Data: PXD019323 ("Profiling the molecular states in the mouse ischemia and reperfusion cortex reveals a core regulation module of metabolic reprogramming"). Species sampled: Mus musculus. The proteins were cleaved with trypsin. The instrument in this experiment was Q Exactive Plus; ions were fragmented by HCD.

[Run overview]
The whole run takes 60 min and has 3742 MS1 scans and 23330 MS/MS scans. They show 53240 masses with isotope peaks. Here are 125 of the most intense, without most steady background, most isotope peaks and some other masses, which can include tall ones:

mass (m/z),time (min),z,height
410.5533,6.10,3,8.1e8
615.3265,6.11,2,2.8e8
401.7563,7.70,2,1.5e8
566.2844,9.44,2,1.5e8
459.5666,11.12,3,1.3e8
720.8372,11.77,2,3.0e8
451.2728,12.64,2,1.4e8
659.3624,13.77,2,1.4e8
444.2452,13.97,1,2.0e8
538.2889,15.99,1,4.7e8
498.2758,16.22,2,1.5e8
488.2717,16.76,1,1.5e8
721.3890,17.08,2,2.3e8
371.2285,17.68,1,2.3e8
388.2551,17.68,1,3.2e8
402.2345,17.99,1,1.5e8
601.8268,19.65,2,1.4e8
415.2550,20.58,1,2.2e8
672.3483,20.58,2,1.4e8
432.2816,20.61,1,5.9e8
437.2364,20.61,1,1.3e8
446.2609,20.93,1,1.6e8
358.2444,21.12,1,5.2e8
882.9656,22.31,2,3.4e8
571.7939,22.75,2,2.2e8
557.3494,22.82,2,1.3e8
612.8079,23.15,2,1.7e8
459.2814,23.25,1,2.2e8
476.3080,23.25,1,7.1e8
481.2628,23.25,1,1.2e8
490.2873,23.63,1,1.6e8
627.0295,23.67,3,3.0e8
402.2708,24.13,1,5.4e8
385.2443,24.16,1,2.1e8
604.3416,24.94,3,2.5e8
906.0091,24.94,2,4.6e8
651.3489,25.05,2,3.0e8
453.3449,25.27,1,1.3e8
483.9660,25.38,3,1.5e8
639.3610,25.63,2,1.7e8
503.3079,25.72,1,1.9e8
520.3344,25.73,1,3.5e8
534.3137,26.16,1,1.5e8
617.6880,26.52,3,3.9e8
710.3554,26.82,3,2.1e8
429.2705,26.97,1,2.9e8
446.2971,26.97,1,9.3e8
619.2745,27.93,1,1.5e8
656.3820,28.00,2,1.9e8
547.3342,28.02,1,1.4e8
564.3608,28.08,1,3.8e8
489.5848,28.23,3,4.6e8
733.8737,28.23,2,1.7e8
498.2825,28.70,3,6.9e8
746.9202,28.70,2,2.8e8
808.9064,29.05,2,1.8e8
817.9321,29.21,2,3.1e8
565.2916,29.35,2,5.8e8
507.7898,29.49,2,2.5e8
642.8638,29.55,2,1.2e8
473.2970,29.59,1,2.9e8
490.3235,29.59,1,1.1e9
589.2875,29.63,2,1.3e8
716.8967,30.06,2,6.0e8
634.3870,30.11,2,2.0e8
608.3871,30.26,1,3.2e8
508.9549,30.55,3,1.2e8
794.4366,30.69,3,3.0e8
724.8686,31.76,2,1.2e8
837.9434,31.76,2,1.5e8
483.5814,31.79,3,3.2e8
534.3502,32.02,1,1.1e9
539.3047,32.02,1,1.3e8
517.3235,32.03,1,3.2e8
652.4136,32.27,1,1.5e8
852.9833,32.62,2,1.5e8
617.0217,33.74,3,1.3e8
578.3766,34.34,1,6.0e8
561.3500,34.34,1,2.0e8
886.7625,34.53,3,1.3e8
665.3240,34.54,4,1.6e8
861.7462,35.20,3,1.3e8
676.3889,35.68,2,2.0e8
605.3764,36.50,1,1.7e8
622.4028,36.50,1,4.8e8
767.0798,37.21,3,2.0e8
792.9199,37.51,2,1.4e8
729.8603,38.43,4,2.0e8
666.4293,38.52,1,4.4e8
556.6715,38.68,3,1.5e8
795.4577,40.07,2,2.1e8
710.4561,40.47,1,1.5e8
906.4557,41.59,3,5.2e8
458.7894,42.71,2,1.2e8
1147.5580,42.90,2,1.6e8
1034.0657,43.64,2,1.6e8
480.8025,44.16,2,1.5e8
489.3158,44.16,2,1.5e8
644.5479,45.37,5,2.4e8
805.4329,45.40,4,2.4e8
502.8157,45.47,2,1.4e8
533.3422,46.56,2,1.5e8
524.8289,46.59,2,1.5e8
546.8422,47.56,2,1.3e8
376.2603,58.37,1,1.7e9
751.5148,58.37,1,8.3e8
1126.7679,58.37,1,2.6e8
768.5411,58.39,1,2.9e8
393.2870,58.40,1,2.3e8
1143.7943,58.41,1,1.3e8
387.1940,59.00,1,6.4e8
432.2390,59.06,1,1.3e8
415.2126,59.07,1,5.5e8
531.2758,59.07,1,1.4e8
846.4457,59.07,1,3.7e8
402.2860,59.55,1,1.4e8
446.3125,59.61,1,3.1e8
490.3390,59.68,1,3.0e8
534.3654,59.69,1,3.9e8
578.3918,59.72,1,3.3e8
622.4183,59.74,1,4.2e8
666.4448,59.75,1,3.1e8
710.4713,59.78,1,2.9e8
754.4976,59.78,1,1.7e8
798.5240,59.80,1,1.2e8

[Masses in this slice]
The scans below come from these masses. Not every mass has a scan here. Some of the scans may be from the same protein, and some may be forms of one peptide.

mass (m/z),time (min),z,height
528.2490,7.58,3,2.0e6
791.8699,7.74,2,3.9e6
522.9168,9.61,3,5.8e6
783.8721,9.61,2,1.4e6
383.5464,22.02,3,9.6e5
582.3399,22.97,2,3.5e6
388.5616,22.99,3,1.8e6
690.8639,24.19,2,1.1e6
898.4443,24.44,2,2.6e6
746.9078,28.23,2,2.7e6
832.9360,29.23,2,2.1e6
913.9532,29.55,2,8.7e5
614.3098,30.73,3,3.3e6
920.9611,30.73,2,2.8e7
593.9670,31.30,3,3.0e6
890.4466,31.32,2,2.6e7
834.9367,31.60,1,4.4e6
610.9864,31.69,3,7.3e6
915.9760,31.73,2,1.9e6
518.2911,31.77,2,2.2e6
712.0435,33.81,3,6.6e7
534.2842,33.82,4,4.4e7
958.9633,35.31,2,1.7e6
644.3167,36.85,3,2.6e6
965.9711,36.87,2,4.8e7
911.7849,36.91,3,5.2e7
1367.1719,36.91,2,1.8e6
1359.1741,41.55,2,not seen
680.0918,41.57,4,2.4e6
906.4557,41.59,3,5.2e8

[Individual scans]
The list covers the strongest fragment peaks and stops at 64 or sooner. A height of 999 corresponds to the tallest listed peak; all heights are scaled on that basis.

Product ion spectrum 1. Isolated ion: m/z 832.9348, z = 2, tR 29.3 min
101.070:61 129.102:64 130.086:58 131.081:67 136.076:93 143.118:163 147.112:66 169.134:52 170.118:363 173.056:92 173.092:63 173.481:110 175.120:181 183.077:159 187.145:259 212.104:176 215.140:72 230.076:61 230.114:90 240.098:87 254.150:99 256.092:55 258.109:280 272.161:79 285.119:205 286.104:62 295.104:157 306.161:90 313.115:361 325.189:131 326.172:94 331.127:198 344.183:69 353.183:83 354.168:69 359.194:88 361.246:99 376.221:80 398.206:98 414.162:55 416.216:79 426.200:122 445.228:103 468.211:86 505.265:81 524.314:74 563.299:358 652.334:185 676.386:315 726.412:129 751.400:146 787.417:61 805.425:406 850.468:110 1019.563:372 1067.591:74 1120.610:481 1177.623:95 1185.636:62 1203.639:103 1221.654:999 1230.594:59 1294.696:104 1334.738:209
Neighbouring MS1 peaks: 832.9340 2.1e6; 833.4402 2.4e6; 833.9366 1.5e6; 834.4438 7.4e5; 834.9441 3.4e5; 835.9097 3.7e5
Candidate: GDGTITTK[+86.0368]ELGTVMR (probable, 90%)
Peak assignments:
173.056,b2
175.120,y1
187.145,int. TI-CO
215.140,int. TI
230.076,b3
254.150,int. GTI-H2O
272.161,int. GTI
306.161,y2
313.115,b4-H2O
326.172,int. K[+86.0368]E-H2O
331.127,b4
344.183,int. K[+86.0368]E
426.200,b5-H2O
563.299,y5
676.386,y6
787.417,y7-H2O
805.425,y7
1019.563,y8
1120.610,y9
1203.639,y10-H2O
1221.654,y10
1334.738,y11

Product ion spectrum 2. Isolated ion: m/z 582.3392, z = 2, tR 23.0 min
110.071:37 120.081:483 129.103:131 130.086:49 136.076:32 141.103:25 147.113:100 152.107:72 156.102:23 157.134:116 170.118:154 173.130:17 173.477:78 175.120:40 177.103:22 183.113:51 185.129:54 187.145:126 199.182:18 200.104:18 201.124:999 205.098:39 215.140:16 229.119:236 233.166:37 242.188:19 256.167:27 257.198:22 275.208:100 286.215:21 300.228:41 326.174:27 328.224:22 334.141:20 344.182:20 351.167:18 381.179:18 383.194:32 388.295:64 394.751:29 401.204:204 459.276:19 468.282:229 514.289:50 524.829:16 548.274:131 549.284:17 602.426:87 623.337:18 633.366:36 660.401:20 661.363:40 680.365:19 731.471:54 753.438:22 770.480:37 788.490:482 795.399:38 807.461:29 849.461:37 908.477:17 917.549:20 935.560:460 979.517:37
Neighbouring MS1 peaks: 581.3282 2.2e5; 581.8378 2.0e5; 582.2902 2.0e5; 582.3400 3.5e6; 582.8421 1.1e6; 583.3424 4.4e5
Candidate: DLFGEK[+86.0368]IKK (probable, 90%)
Peak assignments:
120.081,Imm-F
129.103,y1-H2O
130.086,y1-NH3
147.113,y1
177.103,int. FG-CO
201.124,a2
205.098,int. FG
229.119,b2
242.188,int. IK
257.198,y2-H2O
275.208,y2
300.228,int. K[+86.0368]I-CO
326.174,int. EK[+86.0368]-H2O
328.224,int. K[+86.0368]I
334.141,int. FGE
344.182,int. EK[+86.0368]
383.194,int. GEK[+86.0368]-H2O
388.295,y3
394.751,y6^2
401.204,int. GEK[+86.0368]
459.276,y7-H2O^2
468.282,y7^2
514.289,int. GEK[+86.0368]I
524.829,y8^2
548.274,int. FGEK[+86.0368]
602.426,y4
731.471,y5
770.480,y6-H2O
788.490,y6
917.549,y7-H2O
935.560,y7

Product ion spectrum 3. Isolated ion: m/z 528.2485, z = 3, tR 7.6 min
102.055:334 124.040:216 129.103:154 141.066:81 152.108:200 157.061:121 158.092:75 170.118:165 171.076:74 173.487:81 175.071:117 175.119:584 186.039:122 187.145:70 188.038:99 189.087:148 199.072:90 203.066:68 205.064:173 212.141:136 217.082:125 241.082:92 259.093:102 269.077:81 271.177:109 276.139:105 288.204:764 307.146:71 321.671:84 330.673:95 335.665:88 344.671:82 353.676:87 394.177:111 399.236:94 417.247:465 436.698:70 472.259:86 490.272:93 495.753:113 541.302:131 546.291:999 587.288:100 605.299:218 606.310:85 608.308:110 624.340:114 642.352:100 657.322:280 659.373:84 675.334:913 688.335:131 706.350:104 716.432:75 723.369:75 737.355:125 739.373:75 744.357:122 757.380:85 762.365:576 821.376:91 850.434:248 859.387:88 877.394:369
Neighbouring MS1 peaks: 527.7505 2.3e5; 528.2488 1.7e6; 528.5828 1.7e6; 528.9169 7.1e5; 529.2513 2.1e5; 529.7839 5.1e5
Candidate: KM[+15.9949]K[+86.0368]DTDSEEEIR (probable, 90%)
Peak assignments:
102.055,Imm-E
158.092,y1-NH3
175.071,int. DS-CO
175.119,y1
189.087,int. DT-CO
199.072,int. DT-H2O
203.066,int. DS
212.141,b2-CH4SO
217.082,int. DT
241.082,int. EE-H2O
259.093,int. EE
271.177,y2-NH3
276.139,b2
288.204,y2
344.671,b5-H2O^2
353.676,b5^2
399.236,y3-H2O
417.247,y3
472.259,b3-H2O
490.272,b3
541.302,b4-CH4SO
546.291,y4
587.288,b4-H2O
605.299,b4
642.352,b5-CH4SO
657.322,y5-H2O
675.334,y5
688.335,b5-H2O
706.350,b5
744.357,y6-H2O
757.380,b6-CH4SO
762.365,y6
821.376,b6
859.387,y7-H2O
877.394,y7

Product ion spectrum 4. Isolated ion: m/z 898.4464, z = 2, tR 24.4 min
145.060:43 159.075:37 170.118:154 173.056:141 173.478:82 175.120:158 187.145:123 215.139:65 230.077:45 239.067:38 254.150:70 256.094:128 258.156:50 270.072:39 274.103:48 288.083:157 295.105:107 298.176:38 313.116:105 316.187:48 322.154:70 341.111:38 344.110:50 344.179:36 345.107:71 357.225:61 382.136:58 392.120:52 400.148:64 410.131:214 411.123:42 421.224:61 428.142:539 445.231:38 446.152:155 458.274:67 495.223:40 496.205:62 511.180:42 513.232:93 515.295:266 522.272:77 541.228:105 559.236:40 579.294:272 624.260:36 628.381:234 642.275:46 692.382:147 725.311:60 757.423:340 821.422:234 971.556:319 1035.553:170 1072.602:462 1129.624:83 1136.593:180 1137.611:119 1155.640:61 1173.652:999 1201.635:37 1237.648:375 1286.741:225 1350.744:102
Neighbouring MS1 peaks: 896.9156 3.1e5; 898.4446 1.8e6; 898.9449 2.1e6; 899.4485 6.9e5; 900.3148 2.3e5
Candidate: DGDGTITTK[+86.0368]ELGTVM[+15.9949]R (probable, 90%)
Peak assignments:
145.060,a2
173.056,b2
175.120,y1
230.077,int. GDG
256.094,int. DGT-H2O
258.156,y2-CH4SO
270.072,b3-H2O
274.103,int. DGT
288.083,b3
298.176,int. TIT-H2O
316.187,int. TIT
322.154,y2
345.107,b4
357.225,y3-CH4SO
421.224,y3
428.142,b5-H2O
445.231,int. TK[+86.0368]E
446.152,b5
458.274,y4-CH4SO
515.295,y5-CH4SO
522.272,y4
541.228,b6-H2O
559.236,b6
579.294,y5
628.381,y6-CH4SO
642.275,b7-H2O
692.382,y6
757.423,y7-CH4SO
821.422,y7
971.556,y8-CH4SO
1035.553,y8
1072.602,y9-CH4SO
1136.593,y9
1173.652,y10-CH4SO
1237.648,y10
1286.741,y11-CH4SO
1350.744,y11

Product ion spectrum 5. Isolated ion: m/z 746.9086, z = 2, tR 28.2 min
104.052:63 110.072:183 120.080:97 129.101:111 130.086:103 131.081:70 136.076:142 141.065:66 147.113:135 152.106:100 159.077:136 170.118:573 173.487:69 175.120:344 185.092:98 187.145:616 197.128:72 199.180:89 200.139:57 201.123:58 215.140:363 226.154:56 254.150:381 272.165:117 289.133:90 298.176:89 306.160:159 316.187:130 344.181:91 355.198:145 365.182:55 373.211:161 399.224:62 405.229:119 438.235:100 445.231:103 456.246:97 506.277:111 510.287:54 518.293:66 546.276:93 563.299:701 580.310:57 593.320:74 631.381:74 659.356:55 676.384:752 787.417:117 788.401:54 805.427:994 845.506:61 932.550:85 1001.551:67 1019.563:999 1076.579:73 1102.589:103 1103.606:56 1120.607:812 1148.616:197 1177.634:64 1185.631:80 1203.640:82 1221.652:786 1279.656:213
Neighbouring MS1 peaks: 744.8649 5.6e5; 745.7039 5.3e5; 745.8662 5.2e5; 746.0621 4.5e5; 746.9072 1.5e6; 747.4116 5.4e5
Relative to scan 1, this peptide measures about 172.05 Da lighter. Shared peaks include scan 1's y1, y2, y5, y6, y7, y8, y9 and y10. Shifted by that mass: scan 1's b4 to 159.077 (b2 here).
Candidate: GTITTK[+86.0368]ELGTVMR (probable, 90%)
Peak assignments:
104.052,Imm-M
131.081,a2
141.065,b2-H2O
159.077,b2
175.120,y1
187.145,int. TI-CO
197.128,int. TI-H2O
201.123,int. TV
215.140,int. TI
254.150,b3-H2O
272.165,b3
289.133,y2-NH3
298.176,int. TK[+86.0368]-H2O
306.160,y2
316.187,int. TK[+86.0368]
344.181,int. K[+86.0368]E
355.198,b4-H2O
373.211,b4
405.229,y3
445.231,int. TK[+86.0368]E
456.246,b5-H2O
506.277,y4
510.287,y8^2
546.276,y5-NH3
563.299,y5
659.356,y6-NH3
676.384,y6
787.417,y7-H2O
788.401,y7-NH3
805.427,y7
1001.551,y8-H2O
1019.563,y8
1102.589,y9-H2O
1120.607,y9
1203.640,y10-H2O
1221.652,y10

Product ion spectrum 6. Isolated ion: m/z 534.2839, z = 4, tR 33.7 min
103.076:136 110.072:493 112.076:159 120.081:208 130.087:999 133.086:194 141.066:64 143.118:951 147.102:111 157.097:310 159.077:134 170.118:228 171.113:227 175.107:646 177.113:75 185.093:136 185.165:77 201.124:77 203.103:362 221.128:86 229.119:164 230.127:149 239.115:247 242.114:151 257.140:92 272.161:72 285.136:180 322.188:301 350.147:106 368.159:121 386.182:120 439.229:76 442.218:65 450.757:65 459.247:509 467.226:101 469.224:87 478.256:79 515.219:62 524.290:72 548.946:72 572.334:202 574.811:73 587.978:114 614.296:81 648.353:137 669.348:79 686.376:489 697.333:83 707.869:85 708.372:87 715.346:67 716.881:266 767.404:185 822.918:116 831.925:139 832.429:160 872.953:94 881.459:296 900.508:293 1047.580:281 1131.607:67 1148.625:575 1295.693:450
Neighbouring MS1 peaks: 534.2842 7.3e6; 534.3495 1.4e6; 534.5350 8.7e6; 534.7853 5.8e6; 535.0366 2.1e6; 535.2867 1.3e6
Candidate: TTGIVETHFTFK[+86.0368]NLHFR (probable, 90%)
Peak assignments:
110.072,Imm-H
120.081,Imm-F
141.066,int. TG-H2O
143.118,int. GI-CO
159.077,int. TG
171.113,int. GI
175.107,a2
185.093,b2-H2O
201.124,int. VE-CO
203.103,b2
229.119,int. VE
230.127,y3^2
239.115,int. TH
242.114,b3-H2O
257.140,int. HF-CO
272.161,int. TGI
285.136,int. HF
322.188,y2
350.147,int. ETH-H2O
368.159,int. ETH
386.182,int. THF
442.218,y3-NH3
450.757,y6^2
459.247,y3
467.226,int. VETH
478.256,y10^3
524.290,y7^2
572.334,y4
574.811,y8^2
587.978,y13^3
648.353,y9^2
669.348,y5-NH3
686.376,y5
707.869,y10-H2O^2
708.372,y10-NH3^2
716.881,y10^2
767.404,y11^2
822.918,y12-H2O^2
831.925,y12^2
832.429,y12^2 M+1
872.953,y13-NH3^2
881.459,y13^2
900.508,y6
1047.580,y7
1131.607,y8-NH3
1148.625,y8
1295.693,y9

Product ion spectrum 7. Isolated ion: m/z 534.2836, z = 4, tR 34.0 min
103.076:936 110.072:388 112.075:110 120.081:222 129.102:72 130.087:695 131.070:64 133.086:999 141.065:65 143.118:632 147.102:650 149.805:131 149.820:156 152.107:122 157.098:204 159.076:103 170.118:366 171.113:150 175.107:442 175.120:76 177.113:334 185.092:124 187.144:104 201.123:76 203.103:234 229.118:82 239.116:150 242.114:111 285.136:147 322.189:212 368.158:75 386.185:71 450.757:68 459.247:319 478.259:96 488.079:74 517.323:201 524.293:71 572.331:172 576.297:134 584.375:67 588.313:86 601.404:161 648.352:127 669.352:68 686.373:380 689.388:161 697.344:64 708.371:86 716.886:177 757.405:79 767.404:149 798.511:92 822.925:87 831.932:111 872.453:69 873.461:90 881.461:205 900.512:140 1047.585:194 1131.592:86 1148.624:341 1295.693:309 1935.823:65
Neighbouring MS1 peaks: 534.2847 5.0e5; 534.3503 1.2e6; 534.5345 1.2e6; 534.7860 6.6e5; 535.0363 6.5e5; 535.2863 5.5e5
Same precursor as scan 6 and at about the same time. Recurring here: that scan's y8, y9, y9^2, y10^2, y10^3, y11^2, y12^2 and y13^2.
Candidate: TTGIVETHFTFK[+86.0368]NLHFR (probable, 90%)
Peak assignments:
110.072,Imm-H
120.081,Imm-F
175.107,a2
175.120,y1
185.092,b2-H2O
203.103,b2
242.114,b3-H2O
322.189,y2
368.158,int. ETH
386.185,int. THF
450.757,y6^2
459.247,y3
478.259,y10^3
524.293,y7^2
572.331,y4
648.352,y9^2
669.352,y5-NH3
686.373,y5
708.371,y10-NH3^2
716.886,y10^2
767.404,y11^2
822.925,y12-H2O^2
831.932,y12^2
872.453,y13-H2O^2
881.461,y13^2
900.512,y6
1047.585,y7
1131.592,y8-NH3
1148.624,y8
1295.693,y9

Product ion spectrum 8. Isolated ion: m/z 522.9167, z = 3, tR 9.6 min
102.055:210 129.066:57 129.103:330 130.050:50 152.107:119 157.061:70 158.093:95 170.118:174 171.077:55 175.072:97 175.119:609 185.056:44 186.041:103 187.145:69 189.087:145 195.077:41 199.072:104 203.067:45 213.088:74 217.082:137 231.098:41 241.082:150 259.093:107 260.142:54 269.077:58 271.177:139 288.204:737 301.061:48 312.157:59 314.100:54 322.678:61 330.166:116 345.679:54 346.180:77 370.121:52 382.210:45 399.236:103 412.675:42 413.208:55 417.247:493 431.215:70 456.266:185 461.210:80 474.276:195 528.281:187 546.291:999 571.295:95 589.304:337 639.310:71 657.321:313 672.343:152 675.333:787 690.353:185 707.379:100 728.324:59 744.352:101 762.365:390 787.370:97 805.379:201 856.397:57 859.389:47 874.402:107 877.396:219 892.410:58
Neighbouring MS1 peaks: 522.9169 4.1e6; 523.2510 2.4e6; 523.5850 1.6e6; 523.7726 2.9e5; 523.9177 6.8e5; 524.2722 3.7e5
Relative to scan 3, the neutral mass is about 16.00 Da lighter. Recurring here: that scan's y1, y2, y3, y4, y5, y6 and y7. Moved by the same mass, divided by the ion's charge: that scan's b2 to 260.142, b3 to 474.276, b4 to 589.304, b5 to 690.353, b5^2 to 345.679.
Candidate: KMK[+86.0368]DTDSEEEIR (probable, 85%) or none of these (unlikely, 15%)
Peak assignments:
102.055,Imm-E
158.093,y1-NH3
175.072,int. DS-CO
175.119,y1
185.056,int. DS-H2O
189.087,int. DT-CO
199.072,int. DT-H2O
203.067,int. DS
217.082,int. DT
231.098,int. EE-CO
241.082,int. EE-H2O
259.093,int. EE
260.142,b2
271.177,y2-NH3
288.204,y2
330.166,int. K[+86.0368]D
345.679,b5^2
346.180,int. MK[+86.0368]
399.236,y3-H2O
417.247,y3
431.215,int. K[+86.0368]DT
456.266,b3-H2O
461.210,int. MK[+86.0368]D
474.276,b3
528.281,y4-H2O
546.291,y4
571.295,b4-H2O
589.304,b4
657.321,y5-H2O
672.343,b5-H2O
675.333,y5
690.353,b5
744.352,y6-H2O
762.365,y6
787.370,b6-H2O
805.379,b6
859.389,y7-H2O
874.402,b7-H2O
877.396,y7
892.410,b7

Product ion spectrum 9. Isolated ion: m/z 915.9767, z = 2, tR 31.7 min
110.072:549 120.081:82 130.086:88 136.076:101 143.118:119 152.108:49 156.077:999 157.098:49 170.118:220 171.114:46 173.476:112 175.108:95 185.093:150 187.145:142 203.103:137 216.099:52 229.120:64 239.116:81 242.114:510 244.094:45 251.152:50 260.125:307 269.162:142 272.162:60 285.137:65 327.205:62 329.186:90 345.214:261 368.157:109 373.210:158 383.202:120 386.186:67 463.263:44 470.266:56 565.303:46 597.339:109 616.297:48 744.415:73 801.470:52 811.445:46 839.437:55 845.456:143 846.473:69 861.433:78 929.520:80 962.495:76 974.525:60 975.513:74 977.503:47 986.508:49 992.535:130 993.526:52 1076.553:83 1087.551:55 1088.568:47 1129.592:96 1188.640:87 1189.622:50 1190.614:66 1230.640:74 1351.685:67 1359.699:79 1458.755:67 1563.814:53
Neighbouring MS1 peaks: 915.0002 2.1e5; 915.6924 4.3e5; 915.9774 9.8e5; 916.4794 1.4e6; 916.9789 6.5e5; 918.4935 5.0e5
Compared with scan 7, the neutral mass is about 303.17 Da lighter. Shared peaks include that scan's b2. Moved by the same mass: that scan's y3 to 156.077 (y1 here), y4 to 269.162 (y2 here), y5 to 383.202 (y3 here), y6 to 597.339 (y4 here), y7 to 744.415 (y5 here).
Candidate: TTGIVETHFTFK[+86.0368]NLH (probable, 90%)
Peak assignments:
110.072,Imm-H
120.081,Imm-F
143.118,int. GI-CO
156.077,y1
171.114,int. GI
175.108,a2
185.093,b2-H2O
203.103,b2
229.120,int. VE
239.116,int. TH
242.114,b3-H2O
251.152,y2-H2O
260.125,b3
269.162,y2
272.162,int. TGI
285.137,int. HF
329.186,int. K[+86.0368]N
345.214,a4
368.157,int. ETH
373.210,b4
383.202,y3
386.186,int. THF
565.303,y8^2
597.339,y4
744.415,y5
839.437,b8
845.456,y6
974.525,y7-H2O
975.513,y7-NH3
986.508,b9
992.535,y7
1087.551,b10
1129.592,y8
1230.640,y9
1359.699,y10
1458.755,y11

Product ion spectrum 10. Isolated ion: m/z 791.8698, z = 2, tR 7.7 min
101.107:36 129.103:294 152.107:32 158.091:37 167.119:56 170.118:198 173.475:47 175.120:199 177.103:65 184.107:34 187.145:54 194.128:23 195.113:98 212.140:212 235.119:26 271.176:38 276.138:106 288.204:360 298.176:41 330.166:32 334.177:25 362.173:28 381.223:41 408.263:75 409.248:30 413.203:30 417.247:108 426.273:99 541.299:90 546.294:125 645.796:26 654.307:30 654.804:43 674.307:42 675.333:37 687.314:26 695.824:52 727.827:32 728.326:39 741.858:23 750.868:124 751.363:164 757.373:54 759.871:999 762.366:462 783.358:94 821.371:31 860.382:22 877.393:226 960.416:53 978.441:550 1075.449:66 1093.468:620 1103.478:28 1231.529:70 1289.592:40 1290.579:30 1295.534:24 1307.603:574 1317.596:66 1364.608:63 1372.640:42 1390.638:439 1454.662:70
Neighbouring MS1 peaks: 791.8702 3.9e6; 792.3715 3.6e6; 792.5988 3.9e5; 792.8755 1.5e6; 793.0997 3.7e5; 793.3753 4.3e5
Same neutral mass as scan 3, in a different charge state and at about the same time. The peaks in common include that scan's b6, y1, y2, y3, y4, y5, y6 and y7.
Candidate: KM[+15.9949]K[+86.0368]DTDSEEEIR (probable, 90%)
Peak assignments:
101.107,a1
158.091,y1-NH3
175.120,y1
212.140,b2-CH4SO
271.176,y2-NH3
276.138,b2
288.204,y2
330.166,int. K[+86.0368]D
362.173,int. M[+15.9949]K[+86.0368]
417.247,y3
426.273,b3-CH4SO
541.299,b4-CH4SO
546.294,y4
645.796,y10-NH3^2
654.307,y10^2
654.804,y10^2 M+1
675.333,y5
695.824,y11-CH4SO^2
727.827,y11^2
728.326,y11^2 M+1
757.373,b6-CH4SO
759.871,parent-CH4SO^2
762.366,y6
783.358,parent-NH3^2
821.371,b6
877.393,y7
978.441,y8
1075.449,y9-H2O
1093.468,y9
1231.529,b10-CH4SO
1289.592,y10-H2O
1290.579,y10-NH3
1295.534,b10
1307.603,y10
1390.638,y11-CH4SO

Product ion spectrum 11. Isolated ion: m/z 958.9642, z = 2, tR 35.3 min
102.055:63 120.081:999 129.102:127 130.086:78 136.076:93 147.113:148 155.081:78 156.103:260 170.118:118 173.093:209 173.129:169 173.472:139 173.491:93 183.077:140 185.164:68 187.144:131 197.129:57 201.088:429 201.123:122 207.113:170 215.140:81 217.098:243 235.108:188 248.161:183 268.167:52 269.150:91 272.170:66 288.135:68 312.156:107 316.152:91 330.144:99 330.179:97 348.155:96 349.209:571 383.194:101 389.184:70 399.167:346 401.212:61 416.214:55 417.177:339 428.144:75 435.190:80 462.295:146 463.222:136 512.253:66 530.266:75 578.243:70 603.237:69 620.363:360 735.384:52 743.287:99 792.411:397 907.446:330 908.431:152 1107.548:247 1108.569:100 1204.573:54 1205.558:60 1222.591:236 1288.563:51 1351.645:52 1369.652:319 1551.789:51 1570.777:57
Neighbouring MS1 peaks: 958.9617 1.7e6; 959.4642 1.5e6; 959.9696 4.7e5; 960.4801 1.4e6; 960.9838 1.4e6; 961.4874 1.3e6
Candidate: EAFSLFDK[+72.0211]DGDGTITTK (probable, 90%)
Peak assignments:
102.055,a1
120.081,Imm-F
129.102,y1-H2O
130.086,y1-NH3
147.113,y1
173.093,a2
173.129,int. SL-CO
183.077,b2-H2O
187.144,int. TI-CO
197.129,int. TI-H2O
201.088,b2
201.123,int. SL
207.113,int. FS-CO
215.140,int. TI
217.098,int. FS-H2O
235.108,int. FS
248.161,y2
316.152,int. DK[+72.0211]
330.144,b3-H2O
348.155,b3
349.209,y3
417.177,b4-H2O
435.190,b4
462.295,y4
463.222,int. FDK[+72.0211]
530.266,b5-H2O
578.243,int. FDK[+72.0211]D
620.363,y6
735.384,y7
792.411,y8
907.446,y9
1107.548,y10
1204.573,y11-H2O
1205.558,y11-NH3
1222.591,y11
1351.645,y12-H2O
1369.652,y12

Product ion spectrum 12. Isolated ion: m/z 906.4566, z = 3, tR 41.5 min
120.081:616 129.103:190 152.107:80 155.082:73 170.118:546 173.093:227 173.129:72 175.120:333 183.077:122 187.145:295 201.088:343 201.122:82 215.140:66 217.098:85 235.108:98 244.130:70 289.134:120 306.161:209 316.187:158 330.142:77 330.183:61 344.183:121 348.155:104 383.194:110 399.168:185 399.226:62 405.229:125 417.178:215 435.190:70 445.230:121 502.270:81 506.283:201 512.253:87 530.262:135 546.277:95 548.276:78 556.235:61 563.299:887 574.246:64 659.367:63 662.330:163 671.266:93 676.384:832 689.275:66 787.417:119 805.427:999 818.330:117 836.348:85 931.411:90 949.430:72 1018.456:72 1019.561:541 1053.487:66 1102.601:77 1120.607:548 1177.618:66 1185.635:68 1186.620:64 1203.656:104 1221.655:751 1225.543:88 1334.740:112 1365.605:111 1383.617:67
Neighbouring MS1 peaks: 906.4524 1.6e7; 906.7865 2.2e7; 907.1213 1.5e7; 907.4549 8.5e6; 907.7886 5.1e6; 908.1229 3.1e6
Against scan 1, the neutral mass is about 1052.49 Da heavier. Shared peaks include that scan's y2, y5, y6, y7, y8, y9, y10 and y11. Moved by the same mass: scan 1's b2 to 1225.543 (b11 here), b4 to 1383.617 (b13 here).
Candidate: EAFSLFDKDGDGTITTK[+86.0368]ELGTVMR (probable, 90%)
Peak assignments:
120.081,Imm-F
173.093,a2
173.129,int. SL-CO
175.120,y1
183.077,b2-H2O
187.145,int. TI-CO
201.088,b2
201.122,int. SL
215.140,int. TI
217.098,int. FS-H2O
235.108,int. FS
244.130,int. DK
289.134,y2-NH3
306.161,y2
316.187,int. TK[+86.0368]
330.142,b3-H2O
330.183,y6-NH3^2
344.183,int. K[+86.0368]E
348.155,b3
405.229,y3
417.178,b4-H2O
435.190,b4
445.230,int. TK[+86.0368]E
506.283,y4
530.262,b5-H2O
546.277,y5-NH3
548.276,b5
563.299,y5
676.384,y6
787.417,y7-H2O
805.427,y7
1019.561,y8
1053.487,b9
1102.601,y9-H2O
1120.607,y9
1203.656,y10-H2O
1221.655,y10
1225.543,b11
1334.740,y11
1365.605,b13-H2O
1383.617,b13

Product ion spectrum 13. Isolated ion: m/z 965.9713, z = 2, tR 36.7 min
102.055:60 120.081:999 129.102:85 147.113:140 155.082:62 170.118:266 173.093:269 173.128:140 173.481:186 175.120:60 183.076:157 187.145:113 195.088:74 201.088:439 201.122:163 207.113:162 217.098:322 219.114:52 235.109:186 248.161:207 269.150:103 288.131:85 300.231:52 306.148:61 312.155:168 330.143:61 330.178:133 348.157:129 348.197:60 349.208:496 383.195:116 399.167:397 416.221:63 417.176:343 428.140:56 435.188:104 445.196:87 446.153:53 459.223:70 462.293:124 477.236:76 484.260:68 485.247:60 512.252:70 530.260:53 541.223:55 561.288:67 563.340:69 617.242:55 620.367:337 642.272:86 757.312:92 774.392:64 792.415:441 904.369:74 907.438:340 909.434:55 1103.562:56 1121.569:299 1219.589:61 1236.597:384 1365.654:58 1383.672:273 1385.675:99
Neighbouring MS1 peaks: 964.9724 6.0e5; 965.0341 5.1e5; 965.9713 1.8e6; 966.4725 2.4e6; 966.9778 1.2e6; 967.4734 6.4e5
Against scan 12, the neutral mass is about 786.42 Da lighter. Shared peaks include scan 12's b2, b3 and b4.
Candidate: EAFSLFDK[+86.0368]DGDGTITTK (probable, 90%)
Peak assignments:
102.055,a1
120.081,Imm-F
129.102,y1-H2O
147.113,y1
173.093,a2
173.128,int. SL-CO
183.076,b2-H2O
201.088,b2
201.122,int. SL
207.113,int. FS-CO
217.098,int. FS-H2O
219.114,int. AF
235.109,int. FS
248.161,y2
306.148,int. AFS
330.143,b3-H2O
348.157,b3
349.208,y3
417.176,b4-H2O
435.188,b4
445.196,int. DK[+86.0368]D
462.293,y4
477.236,int. FDK[+86.0368]
530.260,b5-H2O
561.288,y10^2
563.340,y5
620.367,y6
792.415,y8
907.438,y9
1103.562,y10-H2O
1121.569,y10
1236.597,y11
1365.654,y12-H2O
1383.672,y12

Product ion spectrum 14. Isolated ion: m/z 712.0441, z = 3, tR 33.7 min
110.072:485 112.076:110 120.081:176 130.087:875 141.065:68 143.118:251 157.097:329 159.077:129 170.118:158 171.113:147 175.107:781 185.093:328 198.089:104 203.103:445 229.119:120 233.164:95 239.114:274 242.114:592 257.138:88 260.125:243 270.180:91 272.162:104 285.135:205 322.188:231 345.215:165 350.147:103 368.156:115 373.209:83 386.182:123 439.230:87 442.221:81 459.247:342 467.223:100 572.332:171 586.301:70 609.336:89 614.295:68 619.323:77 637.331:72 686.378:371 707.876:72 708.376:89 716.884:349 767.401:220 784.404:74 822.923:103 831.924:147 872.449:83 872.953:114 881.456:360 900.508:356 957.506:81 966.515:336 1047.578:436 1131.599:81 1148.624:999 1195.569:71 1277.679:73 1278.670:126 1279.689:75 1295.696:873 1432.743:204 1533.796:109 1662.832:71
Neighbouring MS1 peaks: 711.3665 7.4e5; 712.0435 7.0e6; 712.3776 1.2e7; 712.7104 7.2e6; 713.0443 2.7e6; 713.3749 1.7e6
Same neutral mass as scan 6, at another charge and at about the same time. Recurring here: scan 6's y6, y7, y8, y9, y10^2, y11^2, y12^2 and y13^2.
Candidate: TTGIVETHFTFK[+86.0368]NLHFR (probable, 90%)
Peak assignments:
110.072,Imm-H
120.081,Imm-F
141.065,int. TG-H2O
143.118,int. GI-CO
159.077,int. TG
171.113,int. GI
175.107,a2
185.093,b2-H2O
203.103,b2
229.119,int. VE
239.114,int. TH
242.114,b3-H2O
257.138,int. HF-CO
260.125,b3
270.180,int. GIV
272.162,int. TGI
285.135,int. HF
322.188,y2
345.215,a4
350.147,int. ETH-H2O
368.156,int. ETH
373.209,b4
386.182,int. THF
442.221,y3-NH3
459.247,y3
467.223,int. VETH
572.332,y4
686.378,y5
707.876,y10-H2O^2
708.376,y10-H2O^2 M+1
716.884,y10^2
767.401,y11^2
822.923,y12-H2O^2
831.924,y12^2
872.449,y13-H2O^2
872.953,y13-NH3^2
881.456,y13^2
900.508,y6
957.506,y15-H2O^2
966.515,y15^2
1047.578,y7
1131.599,y8-NH3
1148.624,y8
1277.679,y9-H2O
1278.670,y9-NH3
1295.696,y9
1432.743,y10
1533.796,y11
1662.832,y12

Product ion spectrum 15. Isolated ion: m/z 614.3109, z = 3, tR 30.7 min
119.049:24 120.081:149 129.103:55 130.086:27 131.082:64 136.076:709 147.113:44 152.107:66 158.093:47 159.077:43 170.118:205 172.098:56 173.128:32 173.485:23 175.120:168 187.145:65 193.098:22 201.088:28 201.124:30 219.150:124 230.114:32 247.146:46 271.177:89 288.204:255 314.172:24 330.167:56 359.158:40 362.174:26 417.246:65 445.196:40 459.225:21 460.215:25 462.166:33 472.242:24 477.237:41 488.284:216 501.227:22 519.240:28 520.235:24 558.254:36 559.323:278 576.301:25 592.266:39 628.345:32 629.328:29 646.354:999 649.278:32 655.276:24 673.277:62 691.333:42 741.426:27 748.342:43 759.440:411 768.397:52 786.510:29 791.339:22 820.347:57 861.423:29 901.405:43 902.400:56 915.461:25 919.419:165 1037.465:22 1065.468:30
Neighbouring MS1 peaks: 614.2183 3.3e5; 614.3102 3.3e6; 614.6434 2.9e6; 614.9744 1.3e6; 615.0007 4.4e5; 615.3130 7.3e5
Candidate: VFDK[+86.0368]DGNGYISAAELR (probable, 90%)
Peak assignments:
120.081,Imm-F
131.082,int. SA-CO
136.076,Imm-Y
158.093,y1-NH3
159.077,int. SA
173.128,int. IS-CO
175.120,y1
201.088,int. AE
201.124,int. IS
219.150,a2
230.114,int. SAA
247.146,b2
271.177,y2-NH3
288.204,y2
314.172,int. AEL
330.167,int. DK[+86.0368]
359.158,int. SAAE
362.174,b3
417.246,y3
445.196,int. DK[+86.0368]D
460.215,b8^2
477.237,int. FDK[+86.0368]
488.284,y4
559.323,y5
576.301,b4
592.266,int. FDK[+86.0368]D
628.345,y6-H2O
629.328,y6-NH3
646.354,y6
691.333,b5
741.426,y7-H2O
759.440,y7
901.405,b8-H2O
902.400,b8-NH3
919.419,b8
1065.468,b9-NH3

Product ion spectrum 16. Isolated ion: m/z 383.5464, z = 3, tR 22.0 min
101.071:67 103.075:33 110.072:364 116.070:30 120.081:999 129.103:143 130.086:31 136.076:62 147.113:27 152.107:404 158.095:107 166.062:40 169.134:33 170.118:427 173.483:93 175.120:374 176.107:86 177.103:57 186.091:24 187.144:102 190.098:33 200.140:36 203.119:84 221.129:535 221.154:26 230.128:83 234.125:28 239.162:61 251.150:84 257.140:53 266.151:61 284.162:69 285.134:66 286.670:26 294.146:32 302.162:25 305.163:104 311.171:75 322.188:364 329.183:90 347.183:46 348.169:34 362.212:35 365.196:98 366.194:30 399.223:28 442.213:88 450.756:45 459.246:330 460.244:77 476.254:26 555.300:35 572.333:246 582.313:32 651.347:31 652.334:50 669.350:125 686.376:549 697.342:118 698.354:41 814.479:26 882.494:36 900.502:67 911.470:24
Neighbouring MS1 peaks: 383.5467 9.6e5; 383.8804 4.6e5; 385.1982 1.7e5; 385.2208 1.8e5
Relative to scan 7, this peptide measures about 985.49 Da lighter. Recurring here: scan 7's y1, y2, y3, y4, y5, y6 and y6^2.
Candidate: TFK[+86.0368]NLHFR (probable, 90%)
Peak assignments:
110.072,Imm-H
120.081,Imm-F
158.095,y1-NH3
175.120,y1
221.129,a2
230.128,y3^2
251.150,int. LH
257.140,int. HF-CO
285.134,int. HF
286.670,y4^2
305.163,y2-NH3
322.188,y2
329.183,int. K[+86.0368]N
362.212,int. FK[+86.0368]
365.196,int. NLH
450.756,y6^2
459.246,y3
476.254,int. FK[+86.0368]N
555.300,y4-NH3
572.333,y4
669.350,y5-NH3
686.376,y5
900.502,y6

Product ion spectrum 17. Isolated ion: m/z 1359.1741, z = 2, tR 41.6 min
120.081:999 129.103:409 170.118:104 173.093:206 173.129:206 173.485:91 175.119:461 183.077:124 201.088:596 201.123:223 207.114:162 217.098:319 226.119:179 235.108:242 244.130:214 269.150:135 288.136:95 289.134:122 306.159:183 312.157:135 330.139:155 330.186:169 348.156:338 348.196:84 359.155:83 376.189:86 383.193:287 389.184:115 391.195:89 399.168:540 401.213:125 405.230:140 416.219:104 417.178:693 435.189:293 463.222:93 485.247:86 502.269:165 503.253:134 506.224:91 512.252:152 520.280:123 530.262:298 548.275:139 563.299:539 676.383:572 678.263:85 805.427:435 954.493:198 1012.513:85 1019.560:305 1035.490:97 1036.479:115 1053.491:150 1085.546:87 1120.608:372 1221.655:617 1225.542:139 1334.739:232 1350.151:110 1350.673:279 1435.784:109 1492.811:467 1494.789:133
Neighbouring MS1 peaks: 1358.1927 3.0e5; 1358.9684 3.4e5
Same neutral mass as scan 12, at another charge and at about the same time. Shared peaks include scan 12's y3, y5, y6, y7, y8, y9, y10 and y11.
Candidate: EAFSLFDKDGDGTITTK[+86.0368]ELGTVMR (probable, 90%)
Peak assignments:
120.081,Imm-F
173.093,a2
173.129,int. SL-CO
175.119,y1
183.077,b2-H2O
201.088,b2
201.123,int. SL
207.114,int. FS-CO
217.098,int. FS-H2O
235.108,int. FS
244.130,int. DK
289.134,y2-NH3
306.159,y2
348.156,b3
348.196,int. FSL
359.155,int. DKD
376.189,int. LFD
389.184,int. GTVM
405.230,y3
417.178,b4-H2O
435.189,b4
463.222,int. SLFD
506.224,int. FDKD
520.280,a5
530.262,b5-H2O
548.275,b5
563.299,y5
676.383,y6
805.427,y7
954.493,y17^2
1019.560,y8
1035.490,b9-H2O
1053.491,b9
1085.546,y19^2
1120.608,y9
1221.655,y10
1225.542,b11
1334.739,y11
1350.673,parent-NH3^2
1435.784,y12
1492.811,y13

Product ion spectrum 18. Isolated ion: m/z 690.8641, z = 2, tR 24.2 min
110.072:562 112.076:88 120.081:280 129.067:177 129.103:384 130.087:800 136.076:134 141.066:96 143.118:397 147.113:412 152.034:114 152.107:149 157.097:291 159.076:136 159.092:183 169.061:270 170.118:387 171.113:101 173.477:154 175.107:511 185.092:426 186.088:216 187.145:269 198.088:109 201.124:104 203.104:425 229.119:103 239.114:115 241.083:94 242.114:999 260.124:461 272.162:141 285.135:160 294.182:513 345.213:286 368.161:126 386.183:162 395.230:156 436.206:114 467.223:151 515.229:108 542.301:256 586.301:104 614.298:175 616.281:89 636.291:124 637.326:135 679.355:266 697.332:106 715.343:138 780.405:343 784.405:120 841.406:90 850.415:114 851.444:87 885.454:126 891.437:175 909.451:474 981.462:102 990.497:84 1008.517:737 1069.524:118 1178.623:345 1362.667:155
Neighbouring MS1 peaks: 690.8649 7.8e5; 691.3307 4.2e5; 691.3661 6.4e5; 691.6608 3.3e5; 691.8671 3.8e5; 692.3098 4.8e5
Relative to scan 9, the neutral mass is about 450.23 Da lighter. Recurring here: scan 9's b2 and b3. Shifted by that mass: that scan's y4 to 147.113 (y1 here), y5 to 294.182 (y2 here), y6 to 395.230 (y3 here), y7 to 542.301 (y4 here), y8 to 679.355 (y5 here).
Candidate: TTGIVETHFTFK (confident, 99%)
Peak assignments:
110.072,Imm-H
120.081,Imm-F
129.103,y1-H2O
130.087,y1-NH3
141.066,int. TG-H2O
143.118,int. GI-CO
147.113,y1
159.076,int. TG
171.113,int. GI
175.107,a2
185.092,b2-H2O
201.124,int. VE-CO
203.104,b2
229.119,int. VE
239.114,int. TH
242.114,b3-H2O
260.124,b3
272.162,int. TGI
285.135,int. HF
294.182,y2
386.183,int. THF
395.230,y3
467.223,int. VETH
515.229,int. ETHF
542.301,y4
679.355,y5
780.405,y6
891.437,y7-H2O
909.451,y7
1008.517,y8
1069.524,b10-H2O
1178.623,y10

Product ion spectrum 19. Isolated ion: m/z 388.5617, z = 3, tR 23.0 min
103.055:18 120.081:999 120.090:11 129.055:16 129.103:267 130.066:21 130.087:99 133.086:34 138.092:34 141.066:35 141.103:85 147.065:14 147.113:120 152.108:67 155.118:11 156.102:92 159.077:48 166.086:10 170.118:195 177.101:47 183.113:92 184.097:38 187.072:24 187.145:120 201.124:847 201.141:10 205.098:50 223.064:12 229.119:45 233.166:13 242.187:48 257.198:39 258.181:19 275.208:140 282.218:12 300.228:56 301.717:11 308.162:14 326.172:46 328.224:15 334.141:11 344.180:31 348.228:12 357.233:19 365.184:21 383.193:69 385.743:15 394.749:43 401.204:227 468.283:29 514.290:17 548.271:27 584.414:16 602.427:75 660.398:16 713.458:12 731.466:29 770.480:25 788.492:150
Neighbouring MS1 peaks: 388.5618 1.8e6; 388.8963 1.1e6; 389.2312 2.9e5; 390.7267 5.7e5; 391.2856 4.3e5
The same neutral mass as scan 2, at another charge and at about the same time. The peaks in common include that scan's b2, y1, y2, y4, y5, y6, y6^2 and y7^2.
Candidate: DLFGEK[+86.0368]IKK (probable, 90%)
Peak assignments:
120.081,Imm-F
129.103,y1-H2O
130.087,y1-NH3
147.113,y1
159.077,int. GE-CO
177.101,int. FG-CO
187.072,int. GE
201.124,a2
205.098,int. FG
229.119,b2
242.187,int. IK
257.198,y2-H2O
258.181,y2-NH3
275.208,y2
300.228,int. K[+86.0368]I-CO
301.717,y4^2
326.172,int. EK[+86.0368]-H2O
328.224,int. K[+86.0368]I
334.141,int. FGE
344.180,int. EK[+86.0368]
357.233,y5-H2O^2
383.193,int. GEK[+86.0368]-H2O
385.743,y6-H2O^2
394.749,y6^2
401.204,int. GEK[+86.0368]
468.283,y7^2
514.290,int. GEK[+86.0368]I
548.271,int. FGEK[+86.0368]
584.414,y4-H2O
602.427,y4
713.458,y5-H2O
731.466,y5
770.480,y6-H2O
788.492,y6

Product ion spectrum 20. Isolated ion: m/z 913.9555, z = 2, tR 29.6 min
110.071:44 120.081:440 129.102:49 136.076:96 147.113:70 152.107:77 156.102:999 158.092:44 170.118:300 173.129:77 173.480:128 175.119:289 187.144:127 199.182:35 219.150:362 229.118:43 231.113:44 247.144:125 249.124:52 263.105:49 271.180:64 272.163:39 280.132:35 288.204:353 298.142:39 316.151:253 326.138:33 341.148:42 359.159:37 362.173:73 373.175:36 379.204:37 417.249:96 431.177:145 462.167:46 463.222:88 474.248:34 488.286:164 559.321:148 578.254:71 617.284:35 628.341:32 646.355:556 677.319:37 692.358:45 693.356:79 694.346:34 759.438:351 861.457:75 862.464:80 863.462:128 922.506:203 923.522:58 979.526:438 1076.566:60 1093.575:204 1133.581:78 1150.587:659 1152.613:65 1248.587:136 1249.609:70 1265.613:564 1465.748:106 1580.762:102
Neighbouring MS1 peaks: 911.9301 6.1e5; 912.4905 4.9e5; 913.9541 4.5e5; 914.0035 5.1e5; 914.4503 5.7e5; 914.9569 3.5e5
Compared with scan 15, the neutral mass is about 14.01 Da lighter. Recurring here: that scan's b3, y1, y2, y3, y4, y5, y6 and y7. Shifted by that mass: that scan's b5 to 677.319.
Candidate: VFDK[+72.0211]DGNGYISAAELR (probable, 90%)
Peak assignments:
120.081,Imm-F
136.076,Imm-Y
158.092,y1-NH3
175.119,y1
219.150,a2
247.144,b2
263.105,int. FD
271.180,y2-NH3
272.163,int. ISA
288.204,y2
316.151,int. DK[+72.0211]
359.159,int. SAAE
362.173,b3
373.175,int. K[+72.0211]DG
417.249,y3
431.177,int. DK[+72.0211]D
463.222,int. FDK[+72.0211]
488.286,y4
559.321,y5
628.341,y6-H2O
646.355,y6
677.319,b5
759.438,y7
922.506,y8
979.526,y9
1093.575,y10
1133.581,y11-NH3
1150.587,y11
1248.587,y12-NH3
1265.613,y12
1465.748,y13
1580.762,y14

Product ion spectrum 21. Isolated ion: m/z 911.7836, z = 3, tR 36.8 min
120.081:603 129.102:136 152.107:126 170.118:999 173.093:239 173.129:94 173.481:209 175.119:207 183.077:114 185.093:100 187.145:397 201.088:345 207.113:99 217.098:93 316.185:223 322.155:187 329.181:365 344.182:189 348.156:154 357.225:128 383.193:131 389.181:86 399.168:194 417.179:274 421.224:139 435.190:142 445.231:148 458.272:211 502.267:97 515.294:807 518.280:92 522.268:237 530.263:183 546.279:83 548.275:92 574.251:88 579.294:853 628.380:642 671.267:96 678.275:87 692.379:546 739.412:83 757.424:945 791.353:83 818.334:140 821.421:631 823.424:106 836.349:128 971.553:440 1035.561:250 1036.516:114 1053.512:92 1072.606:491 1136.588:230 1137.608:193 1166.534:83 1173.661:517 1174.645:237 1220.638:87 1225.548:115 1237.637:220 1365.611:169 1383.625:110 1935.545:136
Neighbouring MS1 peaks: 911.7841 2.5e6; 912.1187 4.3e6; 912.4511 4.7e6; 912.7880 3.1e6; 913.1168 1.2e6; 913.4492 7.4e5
Compared with scan 12, the neutral mass is about 15.98 Da heavier. Shared peaks include that scan's b2, b3, b4, b5, b11, b13 and y1. Moved by the same mass: that scan's y4 to 522.268, y5 to 579.294, y6 to 692.379, y7 to 821.421, y8 to 1035.561.
Candidate: EAFSLFDKDGDGTITTK[+86.0368]ELGTVM[+15.9949]R (probable, 90%)
Peak assignments:
120.081,Imm-F
173.093,a2
175.119,y1
183.077,b2-H2O
201.088,b2
316.185,int. TIT
322.155,y2
348.156,b3
357.225,y3-CH4SO
417.179,b4-H2O
421.224,y3
435.190,b4
445.231,int. TK[+86.0368]E
458.272,y4-CH4SO
515.294,y5-CH4SO
518.280,y8^2
522.268,y4
530.263,b5-H2O
546.279,int. TTK[+86.0368]E
548.275,b5
579.294,y5
628.380,y6-CH4SO
692.379,y6
757.424,y7-CH4SO
821.421,y7
971.553,y8-CH4SO
1035.561,y8
1072.606,y9-CH4SO
1136.588,y9
1220.638,y10-NH3
1225.548,b11
1237.637,y10
1365.611,b13-H2O
1383.625,b13

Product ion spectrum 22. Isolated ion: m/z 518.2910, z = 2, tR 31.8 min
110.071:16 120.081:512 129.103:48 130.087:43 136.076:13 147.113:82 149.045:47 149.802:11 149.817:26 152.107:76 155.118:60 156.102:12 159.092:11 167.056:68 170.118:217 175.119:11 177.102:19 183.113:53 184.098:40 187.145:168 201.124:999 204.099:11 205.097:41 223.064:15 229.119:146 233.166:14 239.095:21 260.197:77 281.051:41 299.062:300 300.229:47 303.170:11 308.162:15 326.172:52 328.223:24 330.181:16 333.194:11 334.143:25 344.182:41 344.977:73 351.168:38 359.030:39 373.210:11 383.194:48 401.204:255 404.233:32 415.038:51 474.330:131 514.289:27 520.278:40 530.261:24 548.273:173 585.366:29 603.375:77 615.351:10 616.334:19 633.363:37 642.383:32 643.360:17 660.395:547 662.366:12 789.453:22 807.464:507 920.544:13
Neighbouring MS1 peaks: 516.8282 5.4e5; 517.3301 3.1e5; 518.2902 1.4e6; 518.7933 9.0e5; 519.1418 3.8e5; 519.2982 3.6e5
Compared with scan 19, the neutral mass is about 128.10 Da lighter. Shared peaks include scan 19's b2 and y1. Moved by the same mass, divided by the ion's charge: that scan's y4 to 474.330 (y3 here), y5 to 603.375 (y4 here), y6 to 660.395 (y5 here), y7^2 to 404.233 (y6^2 here).
Candidate: DLFGEK[+86.0368]IK (probable, 90%)
Peak assignments:
120.081,Imm-F
129.103,y1-H2O
130.087,y1-NH3
147.113,y1
177.102,int. FG-CO
201.124,a2
205.097,int. FG
229.119,b2
260.197,y2
300.229,int. K[+86.0368]I-CO
326.172,int. EK[+86.0368]-H2O
328.223,int. K[+86.0368]I
334.143,int. FGE
344.182,int. EK[+86.0368]
383.194,int. GEK[+86.0368]-H2O
401.204,int. GEK[+86.0368]
404.233,y6^2
474.330,y3
514.289,int. GEK[+86.0368]I
548.273,int. FGEK[+86.0368]
585.366,y4-H2O
603.375,y4
642.383,y5-H2O
660.395,y5
789.453,y6-H2O
807.464,y6
920.544,y7

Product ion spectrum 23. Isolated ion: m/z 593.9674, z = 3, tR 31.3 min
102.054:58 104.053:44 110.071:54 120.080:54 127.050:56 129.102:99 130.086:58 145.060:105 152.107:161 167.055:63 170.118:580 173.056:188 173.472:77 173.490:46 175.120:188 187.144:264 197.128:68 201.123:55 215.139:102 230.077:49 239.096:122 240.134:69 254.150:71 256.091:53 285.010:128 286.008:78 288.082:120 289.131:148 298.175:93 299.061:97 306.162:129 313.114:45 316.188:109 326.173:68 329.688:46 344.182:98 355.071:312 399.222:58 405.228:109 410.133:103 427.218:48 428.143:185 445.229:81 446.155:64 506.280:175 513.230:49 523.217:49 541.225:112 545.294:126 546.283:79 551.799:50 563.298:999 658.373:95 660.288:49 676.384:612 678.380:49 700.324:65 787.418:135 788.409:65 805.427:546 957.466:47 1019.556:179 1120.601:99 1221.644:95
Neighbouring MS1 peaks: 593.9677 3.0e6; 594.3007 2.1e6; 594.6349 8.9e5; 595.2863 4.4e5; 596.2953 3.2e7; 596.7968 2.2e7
Relative to scan 4, the neutral mass is about 16.00 Da lighter. The peaks in common include that scan's b2, b3, b5 and y1. Moved by the same mass: scan 4's y2 to 306.162, y3 to 405.228, y4 to 506.280, y5 to 563.298, y6 to 676.384.
Candidate: DGDGTITTK[+86.0368]ELGTVMR (probable, 90%)
Peak assignments:
102.054,Imm-E
104.053,Imm-M
145.060,a2
173.056,b2
175.120,y1
187.144,int. TI-CO
197.128,int. TI-H2O
201.123,int. TV
215.139,int. TI
230.077,int. GDG
288.082,b3
289.131,y2-NH3
298.175,int. TK[+86.0368]-H2O
306.162,y2
316.188,int. TK[+86.0368]
326.173,int. K[+86.0368]E-H2O
329.688,y6-H2O^2
344.182,int. K[+86.0368]E
405.228,y3
427.218,int. TK[+86.0368]E-H2O
428.143,b5-H2O
445.229,int. TK[+86.0368]E
446.155,b5
506.280,y4
541.225,b6-H2O
545.294,y5-H2O
546.283,int. TTK[+86.0368]E
551.799,y9-H2O^2
563.298,y5
658.373,y6-H2O
660.288,b7
676.384,y6
787.418,y7-H2O
788.409,y7-NH3
805.427,y7
957.466,b9-H2O
1019.556,y8
1120.601,y9
1221.644,y10

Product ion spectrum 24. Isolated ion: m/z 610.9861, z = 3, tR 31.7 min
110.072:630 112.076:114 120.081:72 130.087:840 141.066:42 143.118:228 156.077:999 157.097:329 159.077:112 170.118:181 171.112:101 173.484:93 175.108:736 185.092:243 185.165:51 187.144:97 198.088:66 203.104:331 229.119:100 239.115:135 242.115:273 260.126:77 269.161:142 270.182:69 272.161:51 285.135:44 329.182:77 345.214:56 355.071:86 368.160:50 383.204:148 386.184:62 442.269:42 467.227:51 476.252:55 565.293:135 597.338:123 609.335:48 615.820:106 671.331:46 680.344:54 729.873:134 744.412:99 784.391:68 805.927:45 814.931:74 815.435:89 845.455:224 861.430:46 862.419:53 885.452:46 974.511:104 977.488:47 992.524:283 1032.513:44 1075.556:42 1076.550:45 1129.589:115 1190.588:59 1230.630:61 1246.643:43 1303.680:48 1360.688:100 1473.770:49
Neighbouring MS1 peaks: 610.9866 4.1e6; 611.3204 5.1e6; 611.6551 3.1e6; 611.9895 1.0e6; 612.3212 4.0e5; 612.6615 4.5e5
The same neutral mass as scan 9, at another charge and at about the same time. Recurring here: that scan's y3, y4, y5, y6, y7, y8, y8^2 and y9.
Candidate: TTGIVETHFTFK[+86.0368]NLH (probable, 90%)
Peak assignments:
110.072,Imm-H
120.081,Imm-F
141.066,int. TG-H2O
143.118,int. GI-CO
156.077,y1
159.077,int. TG
171.112,int. GI
175.108,a2
185.092,b2-H2O
203.104,b2
229.119,int. VE
239.115,int. TH
242.115,b3-H2O
260.126,b3
269.161,y2
270.182,int. GIV
272.161,int. TGI
285.135,int. HF
329.182,int. K[+86.0368]N
368.160,int. ETH
383.204,y3
386.184,int. THF
442.269,int. K[+86.0368]NL
467.227,int. VETH
476.252,int. FK[+86.0368]N
565.293,y8^2
597.338,y4
615.820,y9^2
671.331,y10-H2O^2
680.344,y10^2
729.873,y11^2
744.412,y5
805.927,y13-H2O^2
814.931,y13^2
815.435,y13^2 M+1
845.455,y6
974.511,y7-H2O
992.524,y7
1129.589,y8
1230.630,y9

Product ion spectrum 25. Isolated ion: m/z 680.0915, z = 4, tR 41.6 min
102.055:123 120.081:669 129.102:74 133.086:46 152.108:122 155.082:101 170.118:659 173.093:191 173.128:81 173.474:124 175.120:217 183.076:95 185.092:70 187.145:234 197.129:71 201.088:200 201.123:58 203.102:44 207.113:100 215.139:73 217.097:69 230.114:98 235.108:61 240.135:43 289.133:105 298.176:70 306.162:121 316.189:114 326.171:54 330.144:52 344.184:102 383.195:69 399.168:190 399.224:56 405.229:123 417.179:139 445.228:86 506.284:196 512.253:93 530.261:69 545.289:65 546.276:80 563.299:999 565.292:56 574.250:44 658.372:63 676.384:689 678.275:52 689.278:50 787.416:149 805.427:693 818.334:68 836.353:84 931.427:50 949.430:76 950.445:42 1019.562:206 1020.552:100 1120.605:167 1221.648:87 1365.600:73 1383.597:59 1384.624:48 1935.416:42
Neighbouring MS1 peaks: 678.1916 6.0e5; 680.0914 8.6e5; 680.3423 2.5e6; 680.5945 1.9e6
Same neutral mass as scan 17, in a different charge state and at about the same time. The peaks in common include that scan's y2, y3, y5, y6, y7, y8, y9 and y10.
Candidate: EAFSLFDKDGDGTITTK[+86.0368]ELGTVMR (probable, 90%)
Peak assignments:
102.055,a1
120.081,Imm-F
173.093,a2
173.128,int. SL-CO
175.120,y1
183.076,b2-H2O
185.092,int. TT-H2O
187.145,int. TI-CO
197.129,int. TI-H2O
201.088,b2
201.123,int. SL
203.102,int. TT
207.113,int. FS-CO
215.139,int. TI
217.097,int. FS-H2O
235.108,int. FS
289.133,y2-NH3
298.176,int. TK[+86.0368]-H2O
306.162,y2
316.189,int. TK[+86.0368]
326.171,int. K[+86.0368]E-H2O
330.144,b3-H2O
344.184,int. K[+86.0368]E
405.229,y3
417.179,b4-H2O
445.228,int. TK[+86.0368]E
506.284,y4
530.261,b5-H2O
545.289,y5-H2O
546.276,y5-NH3
563.299,y5
658.372,y6-H2O
676.384,y6
787.416,y7-H2O
805.427,y7
1019.562,y8
1120.605,y9
1221.648,y10
1365.600,b13-H2O

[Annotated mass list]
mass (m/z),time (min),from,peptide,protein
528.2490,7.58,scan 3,KM[+15.9949]K[+86.0368]DTDSEEEIR,Calm1 (or a close relative)
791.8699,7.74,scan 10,KM[+15.9949]K[+86.0368]DTDSEEEIR,Calm1 (or a close relative)
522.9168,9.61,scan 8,KMK[+86.0368]DTDSEEEIR,Calm1 (or a close relative)
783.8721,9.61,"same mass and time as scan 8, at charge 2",KMK[+86.0368]DTDSEEEIR,Calm1 (or a close relative)
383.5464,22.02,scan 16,TFK[+86.0368]NLHFR,Gnao1
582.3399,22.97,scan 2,DLFGEK[+86.0368]IKK,Gnao1
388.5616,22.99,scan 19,DLFGEK[+86.0368]IKK,Gnao1
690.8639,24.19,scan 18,TTGIVETHFTFK,Gnao1 (or a close relative)
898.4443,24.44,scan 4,DGDGTITTK[+86.0368]ELGTVM[+15.9949]R,Calm1
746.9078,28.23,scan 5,GTITTK[+86.0368]ELGTVMR,Calm1
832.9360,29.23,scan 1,GDGTITTK[+86.0368]ELGTVMR,Calm1
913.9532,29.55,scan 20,VFDK[+72.0211]DGNGYISAAELR,Calm1
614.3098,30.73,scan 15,VFDK[+86.0368]DGNGYISAAELR,Calm1
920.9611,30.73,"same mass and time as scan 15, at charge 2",VFDK[+86.0368]DGNGYISAAELR,Calm1
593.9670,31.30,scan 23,DGDGTITTK[+86.0368]ELGTVMR,Calm1
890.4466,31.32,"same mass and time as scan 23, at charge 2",DGDGTITTK[+86.0368]ELGTVMR,Calm1
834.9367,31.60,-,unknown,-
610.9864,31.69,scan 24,TTGIVETHFTFK[+86.0368]NLH,Gnao1
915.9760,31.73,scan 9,TTGIVETHFTFK[+86.0368]NLH,Gnao1
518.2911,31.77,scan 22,DLFGEK[+86.0368]IK,Gnao1
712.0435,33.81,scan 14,TTGIVETHFTFK[+86.0368]NLHFR,Gnao1
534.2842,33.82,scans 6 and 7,TTGIVETHFTFK[+86.0368]NLHFR,Gnao1
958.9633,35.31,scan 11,EAFSLFDK[+72.0211]DGDGTITTK,Calm1
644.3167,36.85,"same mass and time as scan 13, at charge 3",EAFSLFDK[+86.0368]DGDGTITTK,Calm1
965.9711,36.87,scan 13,EAFSLFDK[+86.0368]DGDGTITTK,Calm1
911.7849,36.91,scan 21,EAFSLFDKDGDGTITTK[+86.0368]ELGTVM[+15.9949]R,Calm1
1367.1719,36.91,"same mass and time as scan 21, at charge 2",EAFSLFDKDGDGTITTK[+86.0368]ELGTVM[+15.9949]R,Calm1
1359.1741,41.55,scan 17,EAFSLFDKDGDGTITTK[+86.0368]ELGTVMR,Calm1
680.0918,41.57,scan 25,EAFSLFDKDGDGTITTK[+86.0368]ELGTVMR,Calm1
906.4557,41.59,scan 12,EAFSLFDKDGDGTITTK[+86.0368]ELGTVMR,Calm1

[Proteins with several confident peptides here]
- Scans 1, 3, 4, 5, 8, 10, 11, 12, 13, 15, 17, 20, 21, 23 and 25: 7 peptides of Calmodulin-1 (Calm1, P0DP26). These scans cover residues 15-38, 76-87 and 92-107 of its 149 residues. 1 of the peptides could also come from a close relative.
- Scans 2, 6, 7, 9, 14, 16, 18, 19, 22 and 24: 6 peptides of Guanine nucleotide-binding protein G(o) subunit alpha (Gnao1, P18872). These scans cover residues 182-198 and 273-281 of its 354 residues. 1 of the peptides could also come from a close relative.